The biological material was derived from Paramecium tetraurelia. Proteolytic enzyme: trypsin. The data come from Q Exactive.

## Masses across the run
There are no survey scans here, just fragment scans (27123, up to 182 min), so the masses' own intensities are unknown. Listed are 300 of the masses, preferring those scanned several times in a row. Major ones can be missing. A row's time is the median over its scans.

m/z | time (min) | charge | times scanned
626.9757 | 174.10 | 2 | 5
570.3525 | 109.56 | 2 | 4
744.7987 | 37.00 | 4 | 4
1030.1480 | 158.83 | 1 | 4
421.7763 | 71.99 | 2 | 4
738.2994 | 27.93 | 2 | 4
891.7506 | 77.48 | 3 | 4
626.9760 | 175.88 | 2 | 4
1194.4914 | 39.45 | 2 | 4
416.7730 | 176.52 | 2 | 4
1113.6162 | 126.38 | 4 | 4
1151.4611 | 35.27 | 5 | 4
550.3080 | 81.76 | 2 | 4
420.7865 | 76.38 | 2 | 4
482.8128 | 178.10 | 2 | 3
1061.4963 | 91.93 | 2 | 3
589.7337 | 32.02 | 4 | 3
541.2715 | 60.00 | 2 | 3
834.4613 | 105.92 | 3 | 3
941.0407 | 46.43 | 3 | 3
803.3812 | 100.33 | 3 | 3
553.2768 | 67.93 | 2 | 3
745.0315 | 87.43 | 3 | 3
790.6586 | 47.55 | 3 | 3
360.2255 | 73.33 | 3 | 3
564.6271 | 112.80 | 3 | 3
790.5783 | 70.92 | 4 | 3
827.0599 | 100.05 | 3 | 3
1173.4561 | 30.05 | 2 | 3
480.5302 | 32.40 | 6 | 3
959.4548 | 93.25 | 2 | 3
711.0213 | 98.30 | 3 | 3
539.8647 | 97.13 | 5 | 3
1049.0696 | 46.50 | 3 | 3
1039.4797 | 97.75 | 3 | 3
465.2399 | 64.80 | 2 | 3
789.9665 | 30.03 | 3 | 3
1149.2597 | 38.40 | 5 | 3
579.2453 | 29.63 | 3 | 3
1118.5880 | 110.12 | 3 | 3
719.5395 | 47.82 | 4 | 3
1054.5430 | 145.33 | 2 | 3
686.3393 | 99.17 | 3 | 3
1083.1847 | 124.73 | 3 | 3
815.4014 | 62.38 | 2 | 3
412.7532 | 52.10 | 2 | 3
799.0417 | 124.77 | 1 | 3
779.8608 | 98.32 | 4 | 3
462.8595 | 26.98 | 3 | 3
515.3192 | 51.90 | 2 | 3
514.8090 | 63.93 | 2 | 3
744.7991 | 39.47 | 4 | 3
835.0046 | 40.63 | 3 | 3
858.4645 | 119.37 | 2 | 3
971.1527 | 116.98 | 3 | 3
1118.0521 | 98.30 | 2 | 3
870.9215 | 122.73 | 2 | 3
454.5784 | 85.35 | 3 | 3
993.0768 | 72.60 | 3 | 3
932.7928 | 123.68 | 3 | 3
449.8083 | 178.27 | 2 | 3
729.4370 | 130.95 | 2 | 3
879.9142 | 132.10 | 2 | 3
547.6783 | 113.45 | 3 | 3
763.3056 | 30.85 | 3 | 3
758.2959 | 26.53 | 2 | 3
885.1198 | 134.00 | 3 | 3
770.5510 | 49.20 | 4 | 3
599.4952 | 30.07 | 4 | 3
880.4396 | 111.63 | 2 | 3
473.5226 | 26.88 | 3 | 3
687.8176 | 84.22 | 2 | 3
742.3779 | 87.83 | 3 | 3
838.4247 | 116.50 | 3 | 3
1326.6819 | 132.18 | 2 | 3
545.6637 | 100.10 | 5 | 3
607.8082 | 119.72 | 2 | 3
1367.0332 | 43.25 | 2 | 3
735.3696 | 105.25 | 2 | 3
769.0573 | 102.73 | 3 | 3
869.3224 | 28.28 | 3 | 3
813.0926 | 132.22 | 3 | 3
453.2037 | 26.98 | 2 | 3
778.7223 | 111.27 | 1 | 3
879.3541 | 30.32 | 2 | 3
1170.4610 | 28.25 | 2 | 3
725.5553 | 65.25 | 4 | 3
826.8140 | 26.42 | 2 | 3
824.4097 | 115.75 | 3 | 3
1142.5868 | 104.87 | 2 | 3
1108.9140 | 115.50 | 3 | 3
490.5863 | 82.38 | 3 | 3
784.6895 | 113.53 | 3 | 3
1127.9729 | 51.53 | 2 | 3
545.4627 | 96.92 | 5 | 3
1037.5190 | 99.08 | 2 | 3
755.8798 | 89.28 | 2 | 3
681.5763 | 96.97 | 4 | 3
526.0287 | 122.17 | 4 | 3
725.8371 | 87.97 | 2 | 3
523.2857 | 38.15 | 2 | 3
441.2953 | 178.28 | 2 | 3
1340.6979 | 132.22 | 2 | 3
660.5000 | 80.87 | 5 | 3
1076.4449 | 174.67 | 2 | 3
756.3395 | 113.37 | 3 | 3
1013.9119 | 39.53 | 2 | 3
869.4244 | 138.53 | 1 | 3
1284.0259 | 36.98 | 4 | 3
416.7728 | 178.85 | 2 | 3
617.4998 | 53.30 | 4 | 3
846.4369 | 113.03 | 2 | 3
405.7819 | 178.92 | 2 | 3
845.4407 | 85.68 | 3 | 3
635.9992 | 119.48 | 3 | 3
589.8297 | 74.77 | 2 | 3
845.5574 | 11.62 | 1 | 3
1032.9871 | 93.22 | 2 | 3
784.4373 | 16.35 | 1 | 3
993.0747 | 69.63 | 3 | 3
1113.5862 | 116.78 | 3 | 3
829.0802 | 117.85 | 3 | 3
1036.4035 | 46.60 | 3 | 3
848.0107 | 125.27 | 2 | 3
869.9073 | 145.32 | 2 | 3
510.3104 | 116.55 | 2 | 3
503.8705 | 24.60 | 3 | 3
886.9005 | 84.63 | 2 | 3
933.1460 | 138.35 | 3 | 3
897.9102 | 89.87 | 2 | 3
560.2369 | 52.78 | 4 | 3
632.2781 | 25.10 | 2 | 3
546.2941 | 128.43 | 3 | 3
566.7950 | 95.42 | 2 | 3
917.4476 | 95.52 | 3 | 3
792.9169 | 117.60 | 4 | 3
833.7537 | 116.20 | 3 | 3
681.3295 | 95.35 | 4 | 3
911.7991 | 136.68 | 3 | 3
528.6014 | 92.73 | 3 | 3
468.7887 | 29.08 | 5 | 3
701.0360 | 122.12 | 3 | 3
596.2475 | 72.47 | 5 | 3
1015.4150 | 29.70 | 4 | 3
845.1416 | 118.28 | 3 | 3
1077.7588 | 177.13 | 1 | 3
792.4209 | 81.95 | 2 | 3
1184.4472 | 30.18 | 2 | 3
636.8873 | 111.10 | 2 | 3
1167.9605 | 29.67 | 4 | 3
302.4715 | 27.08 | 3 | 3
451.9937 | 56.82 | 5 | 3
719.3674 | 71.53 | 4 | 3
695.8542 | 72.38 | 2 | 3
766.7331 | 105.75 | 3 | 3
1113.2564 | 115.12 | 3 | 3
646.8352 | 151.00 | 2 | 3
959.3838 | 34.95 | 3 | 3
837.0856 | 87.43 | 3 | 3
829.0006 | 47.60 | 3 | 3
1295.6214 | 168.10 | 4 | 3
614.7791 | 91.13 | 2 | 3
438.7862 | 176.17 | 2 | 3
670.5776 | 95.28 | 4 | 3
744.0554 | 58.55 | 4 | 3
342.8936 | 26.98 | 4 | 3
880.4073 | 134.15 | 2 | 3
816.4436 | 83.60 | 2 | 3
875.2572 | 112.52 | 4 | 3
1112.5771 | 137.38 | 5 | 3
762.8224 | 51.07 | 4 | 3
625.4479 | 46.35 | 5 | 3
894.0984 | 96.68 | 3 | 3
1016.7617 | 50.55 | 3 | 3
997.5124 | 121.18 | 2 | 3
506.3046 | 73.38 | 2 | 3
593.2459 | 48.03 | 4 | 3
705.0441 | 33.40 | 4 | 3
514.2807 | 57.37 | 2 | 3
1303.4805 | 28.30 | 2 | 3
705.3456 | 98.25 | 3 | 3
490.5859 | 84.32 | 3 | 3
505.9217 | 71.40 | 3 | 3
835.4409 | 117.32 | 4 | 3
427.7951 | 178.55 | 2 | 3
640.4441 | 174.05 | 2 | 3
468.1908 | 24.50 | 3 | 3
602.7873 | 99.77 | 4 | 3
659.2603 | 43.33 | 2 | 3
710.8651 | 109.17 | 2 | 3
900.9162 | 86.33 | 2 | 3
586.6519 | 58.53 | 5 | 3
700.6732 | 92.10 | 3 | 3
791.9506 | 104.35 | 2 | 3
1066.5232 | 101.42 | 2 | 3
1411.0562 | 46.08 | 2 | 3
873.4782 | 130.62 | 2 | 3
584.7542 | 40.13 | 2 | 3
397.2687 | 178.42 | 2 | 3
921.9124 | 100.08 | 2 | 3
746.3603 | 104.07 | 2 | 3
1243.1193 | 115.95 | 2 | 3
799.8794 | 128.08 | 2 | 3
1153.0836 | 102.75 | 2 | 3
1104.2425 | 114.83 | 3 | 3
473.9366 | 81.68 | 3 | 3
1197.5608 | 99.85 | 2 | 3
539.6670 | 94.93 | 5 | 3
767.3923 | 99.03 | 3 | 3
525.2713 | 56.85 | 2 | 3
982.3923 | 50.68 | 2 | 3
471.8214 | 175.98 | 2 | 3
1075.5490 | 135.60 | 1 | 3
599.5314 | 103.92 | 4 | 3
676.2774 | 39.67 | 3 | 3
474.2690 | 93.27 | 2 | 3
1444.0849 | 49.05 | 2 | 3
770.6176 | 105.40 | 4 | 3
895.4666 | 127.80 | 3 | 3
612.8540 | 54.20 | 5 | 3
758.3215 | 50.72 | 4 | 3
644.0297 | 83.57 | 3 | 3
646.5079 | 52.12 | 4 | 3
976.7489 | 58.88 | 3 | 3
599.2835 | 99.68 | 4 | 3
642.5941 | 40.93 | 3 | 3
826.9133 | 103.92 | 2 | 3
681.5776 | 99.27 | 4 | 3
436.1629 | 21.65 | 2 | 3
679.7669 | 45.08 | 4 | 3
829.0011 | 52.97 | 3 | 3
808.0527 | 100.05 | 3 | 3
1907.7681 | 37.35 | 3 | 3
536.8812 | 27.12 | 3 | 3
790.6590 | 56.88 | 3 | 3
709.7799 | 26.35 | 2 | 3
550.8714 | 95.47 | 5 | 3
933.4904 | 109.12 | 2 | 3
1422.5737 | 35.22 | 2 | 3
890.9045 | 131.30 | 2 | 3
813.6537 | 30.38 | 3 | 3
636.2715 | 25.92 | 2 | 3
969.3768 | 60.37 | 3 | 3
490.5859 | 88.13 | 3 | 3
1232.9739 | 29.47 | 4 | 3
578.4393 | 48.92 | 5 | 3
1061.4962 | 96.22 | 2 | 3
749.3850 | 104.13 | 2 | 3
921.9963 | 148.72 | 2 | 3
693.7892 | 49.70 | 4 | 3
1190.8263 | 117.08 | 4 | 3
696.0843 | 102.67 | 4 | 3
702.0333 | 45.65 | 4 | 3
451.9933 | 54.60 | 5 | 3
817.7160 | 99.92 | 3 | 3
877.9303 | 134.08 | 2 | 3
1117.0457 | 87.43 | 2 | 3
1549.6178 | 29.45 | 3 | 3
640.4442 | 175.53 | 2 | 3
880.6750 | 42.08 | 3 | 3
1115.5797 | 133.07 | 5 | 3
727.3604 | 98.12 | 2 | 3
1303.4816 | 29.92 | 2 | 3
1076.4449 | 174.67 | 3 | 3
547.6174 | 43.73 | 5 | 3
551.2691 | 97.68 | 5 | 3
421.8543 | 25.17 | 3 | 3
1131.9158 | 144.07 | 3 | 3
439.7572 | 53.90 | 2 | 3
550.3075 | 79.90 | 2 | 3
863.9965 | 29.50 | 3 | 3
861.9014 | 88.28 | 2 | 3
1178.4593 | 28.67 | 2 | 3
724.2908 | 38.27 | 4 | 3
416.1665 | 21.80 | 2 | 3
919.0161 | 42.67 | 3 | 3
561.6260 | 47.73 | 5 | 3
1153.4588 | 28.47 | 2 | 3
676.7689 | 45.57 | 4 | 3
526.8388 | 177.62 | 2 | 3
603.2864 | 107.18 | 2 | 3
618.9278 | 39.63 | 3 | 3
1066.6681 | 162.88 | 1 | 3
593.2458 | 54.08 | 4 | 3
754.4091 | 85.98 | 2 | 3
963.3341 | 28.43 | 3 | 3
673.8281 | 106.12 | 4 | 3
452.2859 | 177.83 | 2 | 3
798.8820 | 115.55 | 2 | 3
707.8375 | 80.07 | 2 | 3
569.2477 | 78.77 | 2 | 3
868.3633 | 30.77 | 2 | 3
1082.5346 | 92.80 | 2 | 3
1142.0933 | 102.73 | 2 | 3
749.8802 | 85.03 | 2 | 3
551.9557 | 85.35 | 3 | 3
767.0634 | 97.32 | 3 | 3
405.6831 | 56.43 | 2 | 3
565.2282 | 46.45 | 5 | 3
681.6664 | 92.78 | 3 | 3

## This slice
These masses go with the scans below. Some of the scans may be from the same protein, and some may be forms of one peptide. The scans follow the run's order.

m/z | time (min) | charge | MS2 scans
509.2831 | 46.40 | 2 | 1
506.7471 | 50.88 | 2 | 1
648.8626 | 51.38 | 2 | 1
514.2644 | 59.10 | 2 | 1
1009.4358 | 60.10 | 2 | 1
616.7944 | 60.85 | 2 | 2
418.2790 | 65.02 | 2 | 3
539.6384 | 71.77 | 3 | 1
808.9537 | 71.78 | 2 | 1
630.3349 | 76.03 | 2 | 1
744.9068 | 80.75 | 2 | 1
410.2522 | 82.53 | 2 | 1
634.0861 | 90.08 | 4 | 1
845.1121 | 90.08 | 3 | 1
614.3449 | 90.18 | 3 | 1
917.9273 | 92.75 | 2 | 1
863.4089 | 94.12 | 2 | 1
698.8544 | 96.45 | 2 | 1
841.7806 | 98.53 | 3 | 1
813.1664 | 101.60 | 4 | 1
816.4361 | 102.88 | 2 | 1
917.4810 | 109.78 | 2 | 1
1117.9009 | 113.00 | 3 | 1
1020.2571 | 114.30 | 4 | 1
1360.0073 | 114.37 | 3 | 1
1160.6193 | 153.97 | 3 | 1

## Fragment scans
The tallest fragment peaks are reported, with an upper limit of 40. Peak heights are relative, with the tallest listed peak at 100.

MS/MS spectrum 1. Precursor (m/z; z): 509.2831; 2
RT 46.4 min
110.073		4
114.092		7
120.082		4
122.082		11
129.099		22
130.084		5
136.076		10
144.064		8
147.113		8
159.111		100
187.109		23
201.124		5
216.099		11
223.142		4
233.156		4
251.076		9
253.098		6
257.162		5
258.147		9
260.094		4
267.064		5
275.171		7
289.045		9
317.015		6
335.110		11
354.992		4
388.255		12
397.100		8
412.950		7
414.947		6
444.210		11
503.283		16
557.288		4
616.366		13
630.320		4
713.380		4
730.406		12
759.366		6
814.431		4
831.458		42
Rank 1: SVTNIDLQK
Estimated confidence: almost certain, 99%
Source protein: Uncharacterized protein (GSPATT00020752001, A0DVN2)
Annotation: a2 159.111, y7 831.458, b2 187.109, y4 503.283, y5 616.366, y6 730.406, y3 388.255, internal TN 216.099, internal TNID 444.210, y2-17 258.147, y1 147.113, y2 275.171, y1-17 130.084, y2-18 257.162, internal VT 201.124, b6 630.320, y7-17 814.431, y6-17 713.380

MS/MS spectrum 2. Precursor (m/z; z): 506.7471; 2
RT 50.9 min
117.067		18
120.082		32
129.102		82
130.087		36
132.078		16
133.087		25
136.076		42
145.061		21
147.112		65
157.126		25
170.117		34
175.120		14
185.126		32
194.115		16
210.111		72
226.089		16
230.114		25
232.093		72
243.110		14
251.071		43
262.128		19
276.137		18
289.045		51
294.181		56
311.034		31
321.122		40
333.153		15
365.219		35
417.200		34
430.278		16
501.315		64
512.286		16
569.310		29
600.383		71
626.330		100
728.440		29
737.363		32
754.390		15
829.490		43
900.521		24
Rank 1: GSNQGGFAFK
Estimated confidence: almost certain, 99%
Source protein: Uncharacterized protein (GSPATT00020752001, A0DVN2)
Annotation: y6 626.330, y1-18 129.102, y1 147.112, y2 294.181, y1-17 130.087, y3 365.219, y7-17 737.363, imm F 120.082, y5 569.310, b2 145.061, a2 117.067, y4 512.286, y7 754.390, internal QGG 243.110
Probable co-eluting peptide: IATQVALAAR, 2+, precursor 507.31. Ions: y1 175.120, y4 430.278, y5 501.315, y6 600.383, y7 728.440, y8 829.490, y9 900.521

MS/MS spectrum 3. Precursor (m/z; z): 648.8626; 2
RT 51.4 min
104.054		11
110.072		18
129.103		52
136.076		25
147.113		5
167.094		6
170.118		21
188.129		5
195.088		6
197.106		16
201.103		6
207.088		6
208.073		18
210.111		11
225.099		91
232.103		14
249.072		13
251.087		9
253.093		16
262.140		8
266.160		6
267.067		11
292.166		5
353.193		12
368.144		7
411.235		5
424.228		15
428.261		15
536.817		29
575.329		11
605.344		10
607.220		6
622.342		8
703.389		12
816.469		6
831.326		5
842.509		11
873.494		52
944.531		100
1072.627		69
Rank 1: SHKAGLQFPVGR
Estimated confidence: almost certain, 99%
Source protein: Histone H2A (GSPATT00013999001, A0BED6)
Annotation: y9 944.531, b2 225.099, y10 1072.627, y8 873.494, y10(2+) 536.817, imm H 110.072, a2 197.106, b4 424.228, y4 428.261, y6 703.389, b3 353.193, y5 575.329, y11(2+) 605.344, internal HK 266.160, y7 816.469, b2-18 207.088, y4-17 411.235

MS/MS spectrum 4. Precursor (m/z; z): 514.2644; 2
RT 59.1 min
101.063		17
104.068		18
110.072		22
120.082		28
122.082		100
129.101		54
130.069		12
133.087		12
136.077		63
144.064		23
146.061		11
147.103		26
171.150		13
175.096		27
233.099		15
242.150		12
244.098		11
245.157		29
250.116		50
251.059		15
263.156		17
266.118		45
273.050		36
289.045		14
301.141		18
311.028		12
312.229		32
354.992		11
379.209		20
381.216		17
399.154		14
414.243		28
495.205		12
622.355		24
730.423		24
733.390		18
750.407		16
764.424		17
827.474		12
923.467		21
Rank 1: NYQLQFSK
Estimated confidence: highly likely, 90%
Source protein: Peptidase M16 C-terminal domain-containing protein (GSPATT00009075001, A0CPG6)
Annotation: imm Y 136.077, y1-18 129.101, a2 250.116, imm F 120.082, y5 622.355, y6-17 733.390, y3 381.216, y6 750.407

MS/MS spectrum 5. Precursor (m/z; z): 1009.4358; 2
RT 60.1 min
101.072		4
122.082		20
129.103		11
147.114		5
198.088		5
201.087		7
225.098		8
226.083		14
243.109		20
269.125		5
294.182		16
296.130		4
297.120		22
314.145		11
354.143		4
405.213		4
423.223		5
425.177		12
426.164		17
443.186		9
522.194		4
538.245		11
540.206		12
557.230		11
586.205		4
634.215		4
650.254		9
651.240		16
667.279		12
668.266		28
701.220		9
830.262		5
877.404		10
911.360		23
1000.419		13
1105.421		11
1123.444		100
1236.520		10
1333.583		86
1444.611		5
Rank 1: QNAENQPLPDEEDDEFK
Estimated confidence: almost certain, 99%
Source protein: GTP-binding nuclear protein (ran_A14, Q3SDI8)
Annotation: y9 1123.444, y11 1333.583, b6-17 668.266, y7 911.360, b3-17 297.120, b2 243.109, b4-17 426.164, y2 294.182, b2-17 226.083, parent-18(2+) 1000.419, b4-18 425.177, b5-17 540.206, b6-18 667.279, y1-18 129.103, b3 314.145, y4 538.245, y9-18 1105.421, b5 557.230, b8-18 877.404, y10 1236.520, b4 443.186, internal PDEEDD 701.220, b2-18 225.098, internal AE 201.087, y12-17 1444.611, y1 147.114, y3 423.223, b3-18 296.130, a1 101.072, y3-18 405.213

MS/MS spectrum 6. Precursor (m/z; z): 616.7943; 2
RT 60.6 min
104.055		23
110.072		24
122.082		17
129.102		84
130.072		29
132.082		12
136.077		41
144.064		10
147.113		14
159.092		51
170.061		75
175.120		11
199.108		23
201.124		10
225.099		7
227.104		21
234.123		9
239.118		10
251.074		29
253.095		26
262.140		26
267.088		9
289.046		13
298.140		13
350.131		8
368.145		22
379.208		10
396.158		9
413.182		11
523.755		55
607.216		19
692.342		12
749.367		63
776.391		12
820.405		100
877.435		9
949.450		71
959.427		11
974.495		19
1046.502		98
Rank 1: WPEAGGQQFGR
Estimated confidence: almost certain, 99%
Source protein: Uncharacterized protein (GSPATT00020752001, A0DVN2)
Annotation: y8 820.405, y10 1046.502, y9 949.450, y7 749.367, y10(2+) 523.755, imm W 159.092, internal PE-28 199.108, internal PE 227.104, internal PEA 298.140, y6 692.342, y1 175.120, b3 413.182, y3 379.208

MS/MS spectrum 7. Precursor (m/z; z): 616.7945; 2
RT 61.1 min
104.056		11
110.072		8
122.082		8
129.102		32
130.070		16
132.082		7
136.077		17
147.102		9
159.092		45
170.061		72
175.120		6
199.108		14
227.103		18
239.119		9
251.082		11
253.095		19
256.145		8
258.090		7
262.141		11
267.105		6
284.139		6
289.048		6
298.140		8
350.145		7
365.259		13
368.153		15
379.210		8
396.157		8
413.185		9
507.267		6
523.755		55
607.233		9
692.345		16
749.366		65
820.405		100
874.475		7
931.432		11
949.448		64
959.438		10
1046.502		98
The same precursor as scan 6. Shared peaks include scan 6's y1, y3, y6, y7, y8, y9, y10 and y10(2+).
Rank 1: WPEAGGQQFGR
Estimated confidence: almost certain, 99%
Source protein: Uncharacterized protein (GSPATT00020752001, A0DVN2)
Annotation: y8 820.405, y10 1046.502, y7 749.366, y9 949.448, y10(2+) 523.755, imm W 159.092, internal PE 227.103, y6 692.345, internal PE-28 199.108, y9-18 931.432, b3 413.185, a2 256.145, y3 379.210, internal PEA 298.140, y4 507.267, y1 175.120, b2 284.139

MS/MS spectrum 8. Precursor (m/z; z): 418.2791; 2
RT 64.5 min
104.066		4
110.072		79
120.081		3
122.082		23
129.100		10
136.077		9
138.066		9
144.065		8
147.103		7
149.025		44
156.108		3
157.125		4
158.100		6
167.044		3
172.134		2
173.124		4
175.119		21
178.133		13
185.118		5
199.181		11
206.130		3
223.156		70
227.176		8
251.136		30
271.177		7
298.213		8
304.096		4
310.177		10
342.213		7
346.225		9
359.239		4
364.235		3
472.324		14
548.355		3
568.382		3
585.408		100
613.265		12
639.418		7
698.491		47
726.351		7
Rank 1: HILLAIR
Estimated confidence: almost certain, 99%
Source protein: Histone H2A (GSPATT00013999001, A0BED6)
Annotation: y5 585.408, imm H 110.072, a2 223.156, y6 698.491, y1 175.119, y4 472.324, internal IL-28 199.181, b3-18 346.225, internal LLA 298.213, internal IL 227.176, y3-17 342.213, y2-17 271.177, y3 359.239, y5-17 568.382, b3 364.235, b5 548.355

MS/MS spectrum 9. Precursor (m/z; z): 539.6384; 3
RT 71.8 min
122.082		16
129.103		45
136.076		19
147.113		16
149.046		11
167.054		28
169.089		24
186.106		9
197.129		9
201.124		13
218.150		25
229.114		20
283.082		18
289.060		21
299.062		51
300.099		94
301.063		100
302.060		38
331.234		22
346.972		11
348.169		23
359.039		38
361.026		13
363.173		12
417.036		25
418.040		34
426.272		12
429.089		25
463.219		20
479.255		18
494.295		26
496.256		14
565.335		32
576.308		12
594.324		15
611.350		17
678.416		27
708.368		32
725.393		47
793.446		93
Rank 1: KTPVANNVDLAYLAK
Estimated confidence: almost certain, 99%
Source protein: Uncharacterized protein (GSPATT00020752001, A0DVN2)
Annotation: y7 793.446, b7 725.393, y1-18 129.103, y5 565.335, b7-17 708.368, y6 678.416, y4 494.295, y2 218.150, y3 331.234, internal DLAY 463.219, imm Y 136.076, b6 611.350, y1 147.113, b6-17 594.324, y2-17 201.124, b4 426.272

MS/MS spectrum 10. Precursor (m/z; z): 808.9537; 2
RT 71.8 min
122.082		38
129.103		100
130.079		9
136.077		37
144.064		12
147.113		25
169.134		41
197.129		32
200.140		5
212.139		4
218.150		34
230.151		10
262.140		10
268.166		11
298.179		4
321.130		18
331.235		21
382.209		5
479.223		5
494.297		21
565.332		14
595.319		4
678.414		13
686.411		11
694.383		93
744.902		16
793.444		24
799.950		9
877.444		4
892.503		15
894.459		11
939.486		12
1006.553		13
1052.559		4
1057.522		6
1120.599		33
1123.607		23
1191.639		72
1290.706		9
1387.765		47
Same neutral mass as scan 9, at another charge and at about the same time. Shared peaks include that scan's y1, y2, y3, y4, y5, y6 and y7.
Rank 1: KTPVANNVDLAYLAK
Estimated confidence: almost certain, 99%
Source protein: Uncharacterized protein (GSPATT00020752001, A0DVN2)
Annotation: y1-18 129.103, y13(2+) 694.383, y11 1191.639, y13 1387.765, internal PV-28 169.134, imm Y 136.077, y2 218.150, y10 1120.599, internal PV 197.129, y1 147.113, y7 793.444, b11 1123.607, y4 494.297, y3 331.235, y14(2+) 744.902, y8 892.503, y5 565.332, y9 1006.553, y6 678.414, b9 939.486, internal PVA 268.166, b2 230.151, parent-18(2+) 799.950, y12 1290.706, y2-18 200.140, internal PVAN 382.209, internal PVANNV 595.319, b10 1052.559, b2-18 212.139

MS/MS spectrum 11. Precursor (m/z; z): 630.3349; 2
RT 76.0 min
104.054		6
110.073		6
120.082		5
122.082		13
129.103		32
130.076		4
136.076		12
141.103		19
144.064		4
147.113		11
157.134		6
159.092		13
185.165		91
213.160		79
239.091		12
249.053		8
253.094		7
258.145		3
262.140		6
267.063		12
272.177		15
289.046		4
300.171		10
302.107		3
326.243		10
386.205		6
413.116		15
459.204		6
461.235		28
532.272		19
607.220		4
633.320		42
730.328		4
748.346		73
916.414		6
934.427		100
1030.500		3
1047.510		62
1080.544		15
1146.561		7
Rank 1: LVIWDTAGQEK
Estimated confidence: almost certain, 99%
Source protein: GTP-binding nuclear protein (ran_A14, Q3SDI8)
Annotation: y8 934.427, a2 185.165, b2 213.160, y7 748.346, y9 1047.510, y6 633.320, y1-18 129.103, y4 461.235, y5 532.272, internal IW-28 272.177, imm W 159.092, y1 147.113, internal IW 300.171, b3 326.243, y8-17(2+) 459.204, y3-18 386.205, y8-18 916.414, y2-18 258.145

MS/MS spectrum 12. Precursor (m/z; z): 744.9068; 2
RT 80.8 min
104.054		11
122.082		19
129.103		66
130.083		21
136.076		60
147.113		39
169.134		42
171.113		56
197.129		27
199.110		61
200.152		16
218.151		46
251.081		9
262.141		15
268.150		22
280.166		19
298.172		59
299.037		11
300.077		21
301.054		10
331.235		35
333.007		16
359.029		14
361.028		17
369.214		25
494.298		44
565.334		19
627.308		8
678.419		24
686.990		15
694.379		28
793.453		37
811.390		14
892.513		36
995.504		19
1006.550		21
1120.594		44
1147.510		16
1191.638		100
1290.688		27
Relative to scan 10, the neutral mass is about 128.09 Da lighter. Shared peaks include scan 10's y6, y7, y8, y9, y10, y11, y12 and y13(2+). Shifted by that mass: scan 10's b9 to 811.390 (b8 here), b11 to 995.504 (b10 here).
Rank 1: TPVANNVDLAYLAK
Estimated confidence: almost certain, 99%
Source protein: Uncharacterized protein (GSPATT00020752001, A0DVN2)
Annotation: y11 1191.638, y1-18 129.103, b2 199.110, imm Y 136.076, b3 298.172, a2 171.113, y2 218.151, y4 494.298, y10 1120.594, internal PV-28 169.134, y1 147.113, y7 793.453, y8 892.513, y3 331.235, y13(2+) 694.379, y12 1290.688, internal PV 197.129, b4 369.214, y6 678.419, y9 1006.550, b3-18 280.166, y5 565.334, b10 995.504, b8 811.390

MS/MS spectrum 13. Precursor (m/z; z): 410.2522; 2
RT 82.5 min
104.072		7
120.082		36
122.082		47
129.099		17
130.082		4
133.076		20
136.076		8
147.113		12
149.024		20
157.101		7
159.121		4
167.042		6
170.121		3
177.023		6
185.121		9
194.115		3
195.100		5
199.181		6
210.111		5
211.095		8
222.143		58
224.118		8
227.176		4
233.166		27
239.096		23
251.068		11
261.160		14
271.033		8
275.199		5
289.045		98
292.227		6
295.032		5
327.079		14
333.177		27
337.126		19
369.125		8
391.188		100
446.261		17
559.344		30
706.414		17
Rank 1: LFLIGEK
Estimated confidence: highly likely, 85%
Lower-ranked matches: another sequence or form, less likely, 15%
Source protein: ATP synthase subunit gamma, mitochondrial (GSPATT00030639001, A0BN84)
Annotation: imm F 120.082, y5 559.344, a2 233.166, y3 333.177, y4 446.261, y6 706.414, b2 261.160, y1 147.113

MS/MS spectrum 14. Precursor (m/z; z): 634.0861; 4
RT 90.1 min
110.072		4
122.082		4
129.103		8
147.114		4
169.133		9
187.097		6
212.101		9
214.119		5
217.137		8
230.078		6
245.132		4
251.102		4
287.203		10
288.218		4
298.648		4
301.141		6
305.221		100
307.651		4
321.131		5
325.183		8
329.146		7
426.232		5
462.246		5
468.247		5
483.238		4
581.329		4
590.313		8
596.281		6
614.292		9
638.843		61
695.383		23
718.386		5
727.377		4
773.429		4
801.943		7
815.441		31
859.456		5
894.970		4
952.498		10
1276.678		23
Rank 1: LMANTTIADGGVLPNIHPHLYSAK
Estimated confidence: almost certain, 99%
Source protein: a variant or close relative of Histone H2A (GSPATT00013999001, A0BED6)
Annotation: y11(2+) 638.843, y7 815.441, y11 1276.678, y12(2+) 695.383, y8 952.498, b6-18 614.292, internal PN 212.101, a2 217.137, y1-18 129.103, y10(2+) 590.313, y15(2+) 801.943, internal DGGV 329.146, internal DGG 230.078, internal PNIH 462.246, internal GGV 214.119, y16(2+) 859.456, y4 468.247, y6 718.386, y11(3+) 426.232, b2 245.132, y5 581.329, y14(2+) 773.429, b7-18 727.377, y1 147.114, y17(2+) 894.970, imm H 110.072, internal YS 251.102

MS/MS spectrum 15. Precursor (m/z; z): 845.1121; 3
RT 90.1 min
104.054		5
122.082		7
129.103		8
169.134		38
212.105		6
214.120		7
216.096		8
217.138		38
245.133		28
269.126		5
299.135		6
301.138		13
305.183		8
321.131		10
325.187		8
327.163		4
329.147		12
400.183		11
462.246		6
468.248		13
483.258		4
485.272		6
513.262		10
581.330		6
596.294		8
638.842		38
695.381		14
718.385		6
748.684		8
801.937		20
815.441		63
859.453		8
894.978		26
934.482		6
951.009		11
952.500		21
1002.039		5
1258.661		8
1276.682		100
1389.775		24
The same neutral mass as scan 14, at another charge and at about the same time. Shared peaks include scan 14's y7, y8, y11, y11(2+), y12(2+), y15(2+), y16(2+) and y17(2+).
Rank 1: LMANTTIADGGVLPNIHPHLYSAK
Estimated confidence: almost certain, 99%
Source protein: a variant or close relative of Histone H2A (GSPATT00013999001, A0BED6)
Annotation: y11 1276.682, y7 815.441, y11(2+) 638.842, a2 217.138, b2 245.133, y17(2+) 894.978, y12 1389.775, y8 952.500, y15(2+) 801.937, y12(2+) 695.381, y4 468.248, internal DGGV 329.147, y16(2+) 859.453, y1-18 129.103, internal NT 216.096, y3 305.183, internal LPN 325.187, y11-18 1258.661, internal GGV 214.120, y6 718.385, y5 581.330, internal PN 212.105, y8-18 934.482, internal PNIH 462.246, y19(2+) 1002.039, imm M 104.054

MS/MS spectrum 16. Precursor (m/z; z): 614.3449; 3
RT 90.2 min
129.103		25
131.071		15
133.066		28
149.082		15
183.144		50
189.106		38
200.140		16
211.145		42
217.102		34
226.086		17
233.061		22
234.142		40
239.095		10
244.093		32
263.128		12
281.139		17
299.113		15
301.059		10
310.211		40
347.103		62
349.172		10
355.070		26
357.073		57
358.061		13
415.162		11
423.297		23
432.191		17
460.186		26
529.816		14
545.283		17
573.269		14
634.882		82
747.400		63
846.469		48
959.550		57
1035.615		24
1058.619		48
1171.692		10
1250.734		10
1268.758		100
Rank 1: ICENIPIVLVGNKVDSK
Estimated confidence: almost certain, 99%
Source protein: GTP-binding nuclear protein (ran_A14, Q3SDI8)
Annotation: y12 1268.758, y12(2+) 634.882, y7 747.400, internal CEN 347.103, y9 959.550, y10 1058.619, y8 846.469, internal IP 211.145, y2 234.142, internal PIV 310.211, a2 189.106, b2 217.102, internal EN 244.093, b4 460.186, y1-18 129.103, internal IPIV 423.297, internal CE 233.061, a4 432.191, y10(2+) 529.816, b5 573.269, y3 349.172

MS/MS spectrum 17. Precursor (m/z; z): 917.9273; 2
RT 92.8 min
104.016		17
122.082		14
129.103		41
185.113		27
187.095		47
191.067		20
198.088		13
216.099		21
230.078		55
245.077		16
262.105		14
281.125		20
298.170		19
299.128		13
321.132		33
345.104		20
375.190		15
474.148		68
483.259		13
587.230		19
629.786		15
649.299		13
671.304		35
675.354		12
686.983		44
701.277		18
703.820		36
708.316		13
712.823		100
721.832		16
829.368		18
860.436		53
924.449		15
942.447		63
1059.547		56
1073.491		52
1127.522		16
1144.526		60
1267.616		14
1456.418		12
Rank 1: NDDELNKLMANTTIADG
Estimated confidence: almost certain, 99%
Source protein: Histone H2A (GSPATT00013999001, A0BED6)
Annotation: b4 474.148, b8 942.447, b10 1144.526, b2 230.078, b9 1073.491, b12-18(2+) 671.304, internal NT 216.099, y2 191.067, b3 345.104, b5 587.230, b7 829.368, b6 701.277, internal DE 245.077, b13-18(2+) 721.832, b10-17 1127.522, b11(2+) 629.786, b8-18 924.449, y4 375.190, y3 262.105, internal NT-18 198.088

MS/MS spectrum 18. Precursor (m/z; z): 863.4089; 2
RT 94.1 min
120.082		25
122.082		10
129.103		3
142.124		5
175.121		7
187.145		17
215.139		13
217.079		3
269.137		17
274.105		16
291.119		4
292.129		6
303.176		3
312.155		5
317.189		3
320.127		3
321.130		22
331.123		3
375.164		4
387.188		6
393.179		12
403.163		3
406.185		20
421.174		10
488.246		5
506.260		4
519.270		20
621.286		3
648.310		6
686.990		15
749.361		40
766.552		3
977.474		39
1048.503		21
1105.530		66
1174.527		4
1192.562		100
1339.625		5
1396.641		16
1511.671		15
Rank 1: ITDGFSGADITEICQR
Estimated confidence: almost certain, 99%
Source protein: Uncharacterized protein (GSPATT00020752001, A0DVN2)
Annotation: y11 1192.562, y10 1105.530, b10 977.474, imm F 120.082, y9 1048.503, y4 519.270, y3 406.185, a2 187.145, y13 1396.641, internal TDG 274.105, y14 1511.671, b2 215.139, internal TDGF 421.174, y1 175.121, y5 648.310, internal GFS 292.129, b4 387.188, b3-18 312.155, y12 1339.625, b6 621.286, y2 303.176, internal TD 217.079, internal SGAD 331.123

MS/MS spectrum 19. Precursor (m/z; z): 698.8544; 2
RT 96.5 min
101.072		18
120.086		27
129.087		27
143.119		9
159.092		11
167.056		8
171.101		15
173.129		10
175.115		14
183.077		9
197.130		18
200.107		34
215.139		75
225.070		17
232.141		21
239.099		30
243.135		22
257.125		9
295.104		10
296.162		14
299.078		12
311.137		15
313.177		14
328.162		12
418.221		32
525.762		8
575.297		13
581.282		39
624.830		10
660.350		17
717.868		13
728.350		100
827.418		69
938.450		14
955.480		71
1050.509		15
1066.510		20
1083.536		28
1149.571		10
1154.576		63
Rank 1: EIAQQVFYWGR
Estimated confidence: almost certain, 99%
Source protein: Peptidase M16 C-terminal domain-containing protein (GSPATT00009075001, A0CPG6)
Annotation: y5 728.350, a2 215.139, y7 955.480, y6 827.418, y9 1154.576, y4 581.282, y3 418.221, y8 1083.536, b2 243.135, y2 232.141, y8-17 1066.510, imm Q 101.072, internal FY 311.137, b3-18 296.162, y7-17 938.450, internal AQQ 328.162, imm W 159.092, internal QQ 257.125

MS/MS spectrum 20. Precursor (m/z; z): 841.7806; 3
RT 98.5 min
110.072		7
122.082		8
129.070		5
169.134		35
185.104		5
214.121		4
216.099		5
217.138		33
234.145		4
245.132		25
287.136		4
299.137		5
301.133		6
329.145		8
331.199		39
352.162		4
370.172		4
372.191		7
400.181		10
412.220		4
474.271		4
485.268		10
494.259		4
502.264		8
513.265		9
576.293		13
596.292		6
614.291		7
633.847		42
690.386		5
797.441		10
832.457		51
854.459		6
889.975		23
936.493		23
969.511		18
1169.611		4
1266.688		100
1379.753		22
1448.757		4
Rank 1: LMANTTIADGGVLPSIHPQLYPSK
Estimated confidence: highly likely, 90%
Source protein: Histone H2A (GSPATT00013999001, A0BED6)
Annotation: y11 1266.688, y7 832.457, y11(2+) 633.847, y3 331.199, a2 217.138, b2 245.132, y17(2+) 889.975, y12 1379.753, y8 969.511, y8(2+) 485.268, internal DGGV 329.145, internal PQLY 502.264, b6-18 614.291, imm H 110.072, y16(2+) 854.459, y12(2+) 690.386, internal NT 216.099, y4 494.259, internal ANT 287.136, internal GGV 214.121, y2 234.145

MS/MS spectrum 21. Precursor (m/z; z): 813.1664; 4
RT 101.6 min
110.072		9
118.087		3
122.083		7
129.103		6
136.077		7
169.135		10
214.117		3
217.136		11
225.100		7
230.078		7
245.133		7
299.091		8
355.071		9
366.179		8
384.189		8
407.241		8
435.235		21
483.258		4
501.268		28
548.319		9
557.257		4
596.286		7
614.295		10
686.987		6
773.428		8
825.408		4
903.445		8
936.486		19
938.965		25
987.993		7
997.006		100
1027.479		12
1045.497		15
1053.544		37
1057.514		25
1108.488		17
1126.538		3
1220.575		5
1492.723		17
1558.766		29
Against scan 20, the neutral mass is about 726.32 Da heavier. Shared peaks include that scan's b2. Shifted by that mass, divided by the ion's charge: scan 20's y3 to 1057.514 (y10 here), y4 to 1220.575 (y11 here), y7 to 1558.766 (y14 here), y11(2+) to 997.006 (y18(2+) here), y12(2+) to 1053.544 (y19(2+) here).
Rank 1: LMANTTIADGGVLPSIHPQLYPSKEDPSQAV
Estimated confidence: highly likely, 90%
Source protein: Histone H2A (GSPATT00013999001, A0BED6)
Annotation: y18(2+) 997.006, y19(2+) 1053.544, y14 1558.766, y5 501.268, y10 1057.514, internal PSIH 435.235, b11 1045.497, b11-18 1027.479, a2 217.136, b6-18 614.295, imm H 110.072, internal PSQA 384.189, b2 245.133, imm Y 136.077, internal DGG 230.078, y18-18(2+) 987.993, y11 1220.575, y5-18 483.258, internal PSKED 557.257, y1 118.087, internal GGV 214.117, b12-18 1126.538

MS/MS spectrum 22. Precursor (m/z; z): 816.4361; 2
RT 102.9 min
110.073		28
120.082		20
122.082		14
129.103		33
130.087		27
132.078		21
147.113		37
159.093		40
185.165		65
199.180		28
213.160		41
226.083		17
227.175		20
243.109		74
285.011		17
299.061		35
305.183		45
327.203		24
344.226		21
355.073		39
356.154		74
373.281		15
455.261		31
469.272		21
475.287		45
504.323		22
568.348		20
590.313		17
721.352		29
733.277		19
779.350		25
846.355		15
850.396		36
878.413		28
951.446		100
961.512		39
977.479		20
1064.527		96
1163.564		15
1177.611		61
Rank 1: VINQLLTEMDGISAK
Estimated confidence: almost certain, 99%
Source protein: Uncharacterized protein (GSPATT00020752001, A0DVN2)
Annotation: y9 951.446, y10 1064.527, internal NQ 243.109, a2 185.165, y11 1177.611, y5 475.287, y3 305.183, b2 213.160, y1 147.113, y8 850.396, y1-18 129.103, b4 455.261, y7 721.352, internal LL-28 199.180, y1-17 130.087, b3 327.203, internal LL 227.175, b5 568.348, y6 590.313

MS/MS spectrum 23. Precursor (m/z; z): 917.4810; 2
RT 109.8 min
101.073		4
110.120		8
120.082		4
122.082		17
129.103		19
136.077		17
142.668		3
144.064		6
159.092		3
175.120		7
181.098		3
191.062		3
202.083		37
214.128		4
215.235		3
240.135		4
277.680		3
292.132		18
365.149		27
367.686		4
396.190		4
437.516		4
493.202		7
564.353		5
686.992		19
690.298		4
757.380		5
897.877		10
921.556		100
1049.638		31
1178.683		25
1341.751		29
Rank 1: SNYQYEKPFLYLLR
Estimated confidence: almost certain, 99%
Source protein: GTP-binding nuclear protein (ran_A14, Q3SDI8)
Annotation: y7 921.556, b2 202.083, y8 1049.638, y10 1341.751, b3 365.149, y9 1178.683, internal YQ 292.132, imm Y 136.077, b4 493.202, y1 175.120, y4 564.353, imm Q 101.073, imm F 120.082

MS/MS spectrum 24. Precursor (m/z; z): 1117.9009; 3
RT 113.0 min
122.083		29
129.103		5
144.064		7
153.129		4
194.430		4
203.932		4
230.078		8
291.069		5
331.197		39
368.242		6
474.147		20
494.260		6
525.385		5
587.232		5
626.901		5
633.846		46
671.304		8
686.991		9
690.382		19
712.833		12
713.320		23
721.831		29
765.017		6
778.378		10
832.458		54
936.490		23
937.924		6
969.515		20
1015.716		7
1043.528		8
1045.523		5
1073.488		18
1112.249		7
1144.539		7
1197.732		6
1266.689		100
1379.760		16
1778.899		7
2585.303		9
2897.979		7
Against scan 20, the neutral mass is about 828.36 Da heavier. Shared peaks include scan 20's y3, y4, y7, y8, y11, y11(2+), y12 and y12(2+). Moved by the same mass: scan 20's b2 to 1073.488 (b9 here).
Rank 1: NDDELNKLMANTTIADGGVLPSIHPQLYPSK
Estimated confidence: highly likely, 90%
Source protein: Histone H2A (GSPATT00013999001, A0BED6)
Annotation: y11 1266.689, y7 832.458, y11(2+) 633.846, y3 331.197, b13-18(2+) 721.831, y8 969.515, b4 474.147, y12(2+) 690.382, b9 1073.488, y12 1379.760, b14-18(2+) 778.378, b20(2+) 1043.528, b2 230.078, b12-18(2+) 671.304, b10 1144.539, y4 494.260, b5 587.232, y1-18 129.103

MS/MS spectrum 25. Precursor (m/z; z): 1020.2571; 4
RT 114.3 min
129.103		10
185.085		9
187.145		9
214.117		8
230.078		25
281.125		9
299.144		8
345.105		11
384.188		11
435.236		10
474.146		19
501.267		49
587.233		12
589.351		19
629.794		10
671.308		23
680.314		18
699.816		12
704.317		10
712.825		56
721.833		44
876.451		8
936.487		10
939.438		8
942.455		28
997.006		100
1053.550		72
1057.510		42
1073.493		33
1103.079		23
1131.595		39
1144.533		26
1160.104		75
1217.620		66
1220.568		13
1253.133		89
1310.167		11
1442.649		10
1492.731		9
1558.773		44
Relative to scan 24, the neutral mass is about 726.32 Da heavier. The peaks in common include that scan's b2, b4, b5, b9 and b10. Moved by the same mass, divided by the ion's charge: that scan's y3 to 1057.510 (y10 here), y4 to 1220.568 (y11 here), y7 to 1558.773 (y14 here), y11(2+) to 997.006 (y18(2+) here), y12(2+) to 1053.550 (y19(2+) here).
Rank 1: NDDELNKLMANTTIADGGVLPSIHPQLYPSKEDPSQAV
Estimated confidence: almost certain, 99%
Source protein: Histone H2A (GSPATT00013999001, A0BED6)
Annotation: y18(2+) 997.006, y24(2+) 1253.133, y22(2+) 1160.104, y19(2+) 1053.550, y23(2+) 1217.620, y5 501.267, b13-18(2+) 721.833, y14 1558.773, y10 1057.510, y21(2+) 1131.595, b9 1073.493, b8 942.455, b10 1144.533, b2 230.078, b12-18(2+) 671.308, y20(2+) 1103.079, b4 474.146, b12(2+) 680.314, y11 1220.568, b5 587.233, b3 345.105, internal PSQA 384.188, b13-18 1442.649, b11(2+) 629.794, internal PSIH 435.236, internal GGV 214.117

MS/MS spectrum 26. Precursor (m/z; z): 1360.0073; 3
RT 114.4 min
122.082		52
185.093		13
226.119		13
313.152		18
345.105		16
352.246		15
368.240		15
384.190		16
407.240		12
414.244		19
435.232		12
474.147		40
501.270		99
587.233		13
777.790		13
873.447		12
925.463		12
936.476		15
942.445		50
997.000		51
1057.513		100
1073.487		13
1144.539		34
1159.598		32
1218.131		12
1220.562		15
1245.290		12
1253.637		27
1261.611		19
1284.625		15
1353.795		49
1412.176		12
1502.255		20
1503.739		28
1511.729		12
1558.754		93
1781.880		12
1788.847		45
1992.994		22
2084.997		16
The same neutral mass as scan 25, at another charge and at about the same time. The peaks in common include scan 25's b8, b9, b10, y5, y10, y11, y14 and y18(2+).
Rank 1: NDDELNKLMANTTIADGGVLPSIHPQLYPSKEDPSQAV
Estimated confidence: highly likely, 90%
Source protein: Histone H2A (GSPATT00013999001, A0BED6)
Annotation: y10 1057.513, y5 501.270, y14 1558.754, y18(2+) 997.000, b8 942.445, b4 474.147, b10 1144.539, y18 1992.994, b28-18(2+) 1502.255, internal PSQ 313.152, b3 345.105, internal PSQA 384.190, y11 1220.562, internal PQ 226.119, b5 587.233, b9 1073.487, internal PS 185.093, y8 873.447, internal PSIH 435.232

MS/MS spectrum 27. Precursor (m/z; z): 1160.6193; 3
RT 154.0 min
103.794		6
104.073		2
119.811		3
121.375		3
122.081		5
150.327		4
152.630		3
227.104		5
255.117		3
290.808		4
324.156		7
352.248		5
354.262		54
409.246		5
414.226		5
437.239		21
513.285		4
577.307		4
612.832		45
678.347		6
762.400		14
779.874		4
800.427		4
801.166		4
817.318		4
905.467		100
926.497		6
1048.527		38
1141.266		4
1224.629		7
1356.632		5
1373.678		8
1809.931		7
Rank 1: LANDTNLALVQAM[Oxidation]ALLPPEIPIDPEYAAQIEK at M+2
Estimated confidence: about even, 60%
Lower-ranked matches: another sequence or form, about even, 40%
Source protein: GTP-binding nuclear protein (ran_A14, Q3SDI8), if the peptide is right
Annotation: y16(2+) 905.467, y9 1048.527, internal LPPE 437.239, y12 1373.678, y16 1809.931, internal PPE 324.156, b9 926.497, y12-18(2+) 678.347, internal PE 227.104

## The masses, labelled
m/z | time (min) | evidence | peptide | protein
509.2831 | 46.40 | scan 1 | SVTNIDLQK | Uncharacterized protein (A0DVN2)
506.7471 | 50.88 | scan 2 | GSNQGGFAFK | Uncharacterized protein (A0DVN2)
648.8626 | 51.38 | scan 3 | SHKAGLQFPVGR | Histone H2A (A0BED6)
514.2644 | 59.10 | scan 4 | NYQLQFSK | Peptidase M16 C-terminal domain-containing protein (A0CPG6)
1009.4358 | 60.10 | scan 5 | QNAENQPLPDEEDDEFK | GTP-binding nuclear protein (Q3SDI8)
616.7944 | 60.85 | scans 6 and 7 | WPEAGGQQFGR | Uncharacterized protein (A0DVN2)
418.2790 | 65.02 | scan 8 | HILLAIR | Histone H2A (A0BED6)
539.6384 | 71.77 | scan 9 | KTPVANNVDLAYLAK | Uncharacterized protein (A0DVN2)
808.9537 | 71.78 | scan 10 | KTPVANNVDLAYLAK | Uncharacterized protein (A0DVN2)
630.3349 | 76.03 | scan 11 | LVIWDTAGQEK | GTP-binding nuclear protein (Q3SDI8)
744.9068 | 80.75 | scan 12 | TPVANNVDLAYLAK | Uncharacterized protein (A0DVN2)
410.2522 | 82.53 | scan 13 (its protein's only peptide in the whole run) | LFLIGEK | ATP synthase subunit gamma, mitochondrial (A0BN84) (rests on one peptide)
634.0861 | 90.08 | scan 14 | LMANTTIADGGVLPNIHPHLYSAK | a variant or close relative of Histone H2A (A0BED6)
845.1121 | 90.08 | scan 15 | LMANTTIADGGVLPNIHPHLYSAK | a variant or close relative of Histone H2A (A0BED6)
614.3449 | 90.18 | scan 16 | ICENIPIVLVGNKVDSK | GTP-binding nuclear protein (Q3SDI8)
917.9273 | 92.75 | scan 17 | NDDELNKLMANTTIADG | Histone H2A (A0BED6)
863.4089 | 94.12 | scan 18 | ITDGFSGADITEICQR | Uncharacterized protein (A0DVN2)
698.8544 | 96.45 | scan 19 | EIAQQVFYWGR | Peptidase M16 C-terminal domain-containing protein (A0CPG6)
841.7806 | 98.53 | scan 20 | LMANTTIADGGVLPSIHPQLYPSK | Histone H2A (A0BED6)
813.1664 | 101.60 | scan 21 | LMANTTIADGGVLPSIHPQLYPSKEDPSQAV | Histone H2A (A0BED6)
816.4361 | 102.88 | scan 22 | VINQLLTEMDGISAK | Uncharacterized protein (A0DVN2)
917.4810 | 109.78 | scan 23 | SNYQYEKPFLYLLR | GTP-binding nuclear protein (Q3SDI8)
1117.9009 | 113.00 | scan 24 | NDDELNKLMANTTIADGGVLPSIHPQLYPSK | Histone H2A (A0BED6)
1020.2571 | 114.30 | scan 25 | NDDELNKLMANTTIADGGVLPSIHPQLYPSKEDPSQAV | Histone H2A (A0BED6)
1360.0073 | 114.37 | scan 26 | NDDELNKLMANTTIADGGVLPSIHPQLYPSKEDPSQAV | Histone H2A (A0BED6)
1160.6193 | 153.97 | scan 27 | LANDTNLALVQAM[Oxidation]ALLPPEIPIDPEYAAQIEK at M+2 (uncertain) | GTP-binding nuclear protein (Q3SDI8), if the peptide is right

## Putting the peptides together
- Scans 1, 2, 6, 7, 9, 10, 12, 18 and 22: 7 peptides of Uncharacterized protein (GSPATT00020752001, A0DVN2). These scans cover residues 612-626, 675-705, 759-767 and 782-802 of its 817 residues.
- Scans 3, 8, 14, 15, 17, 20, 21, 24, 25 and 26: 8 peptides of Histone H2A (GSPATT00013999001, A0BED6) or of its close relatives.
- Scans 4 and 19: 2 peptides of Peptidase M16 C-terminal domain-containing protein (GSPATT00009075001, A0CPG6). These scans cover residues 121-128 and 511-521 of its 582 residues.
- Scans 5, 11, 16 and 23: 4 peptides of GTP-binding nuclear protein (ran_A14, Q3SDI8). These scans cover residues 63-73, 113-129, 155-168 and 204-220 of its 220 residues. Scan 27 may belong here too.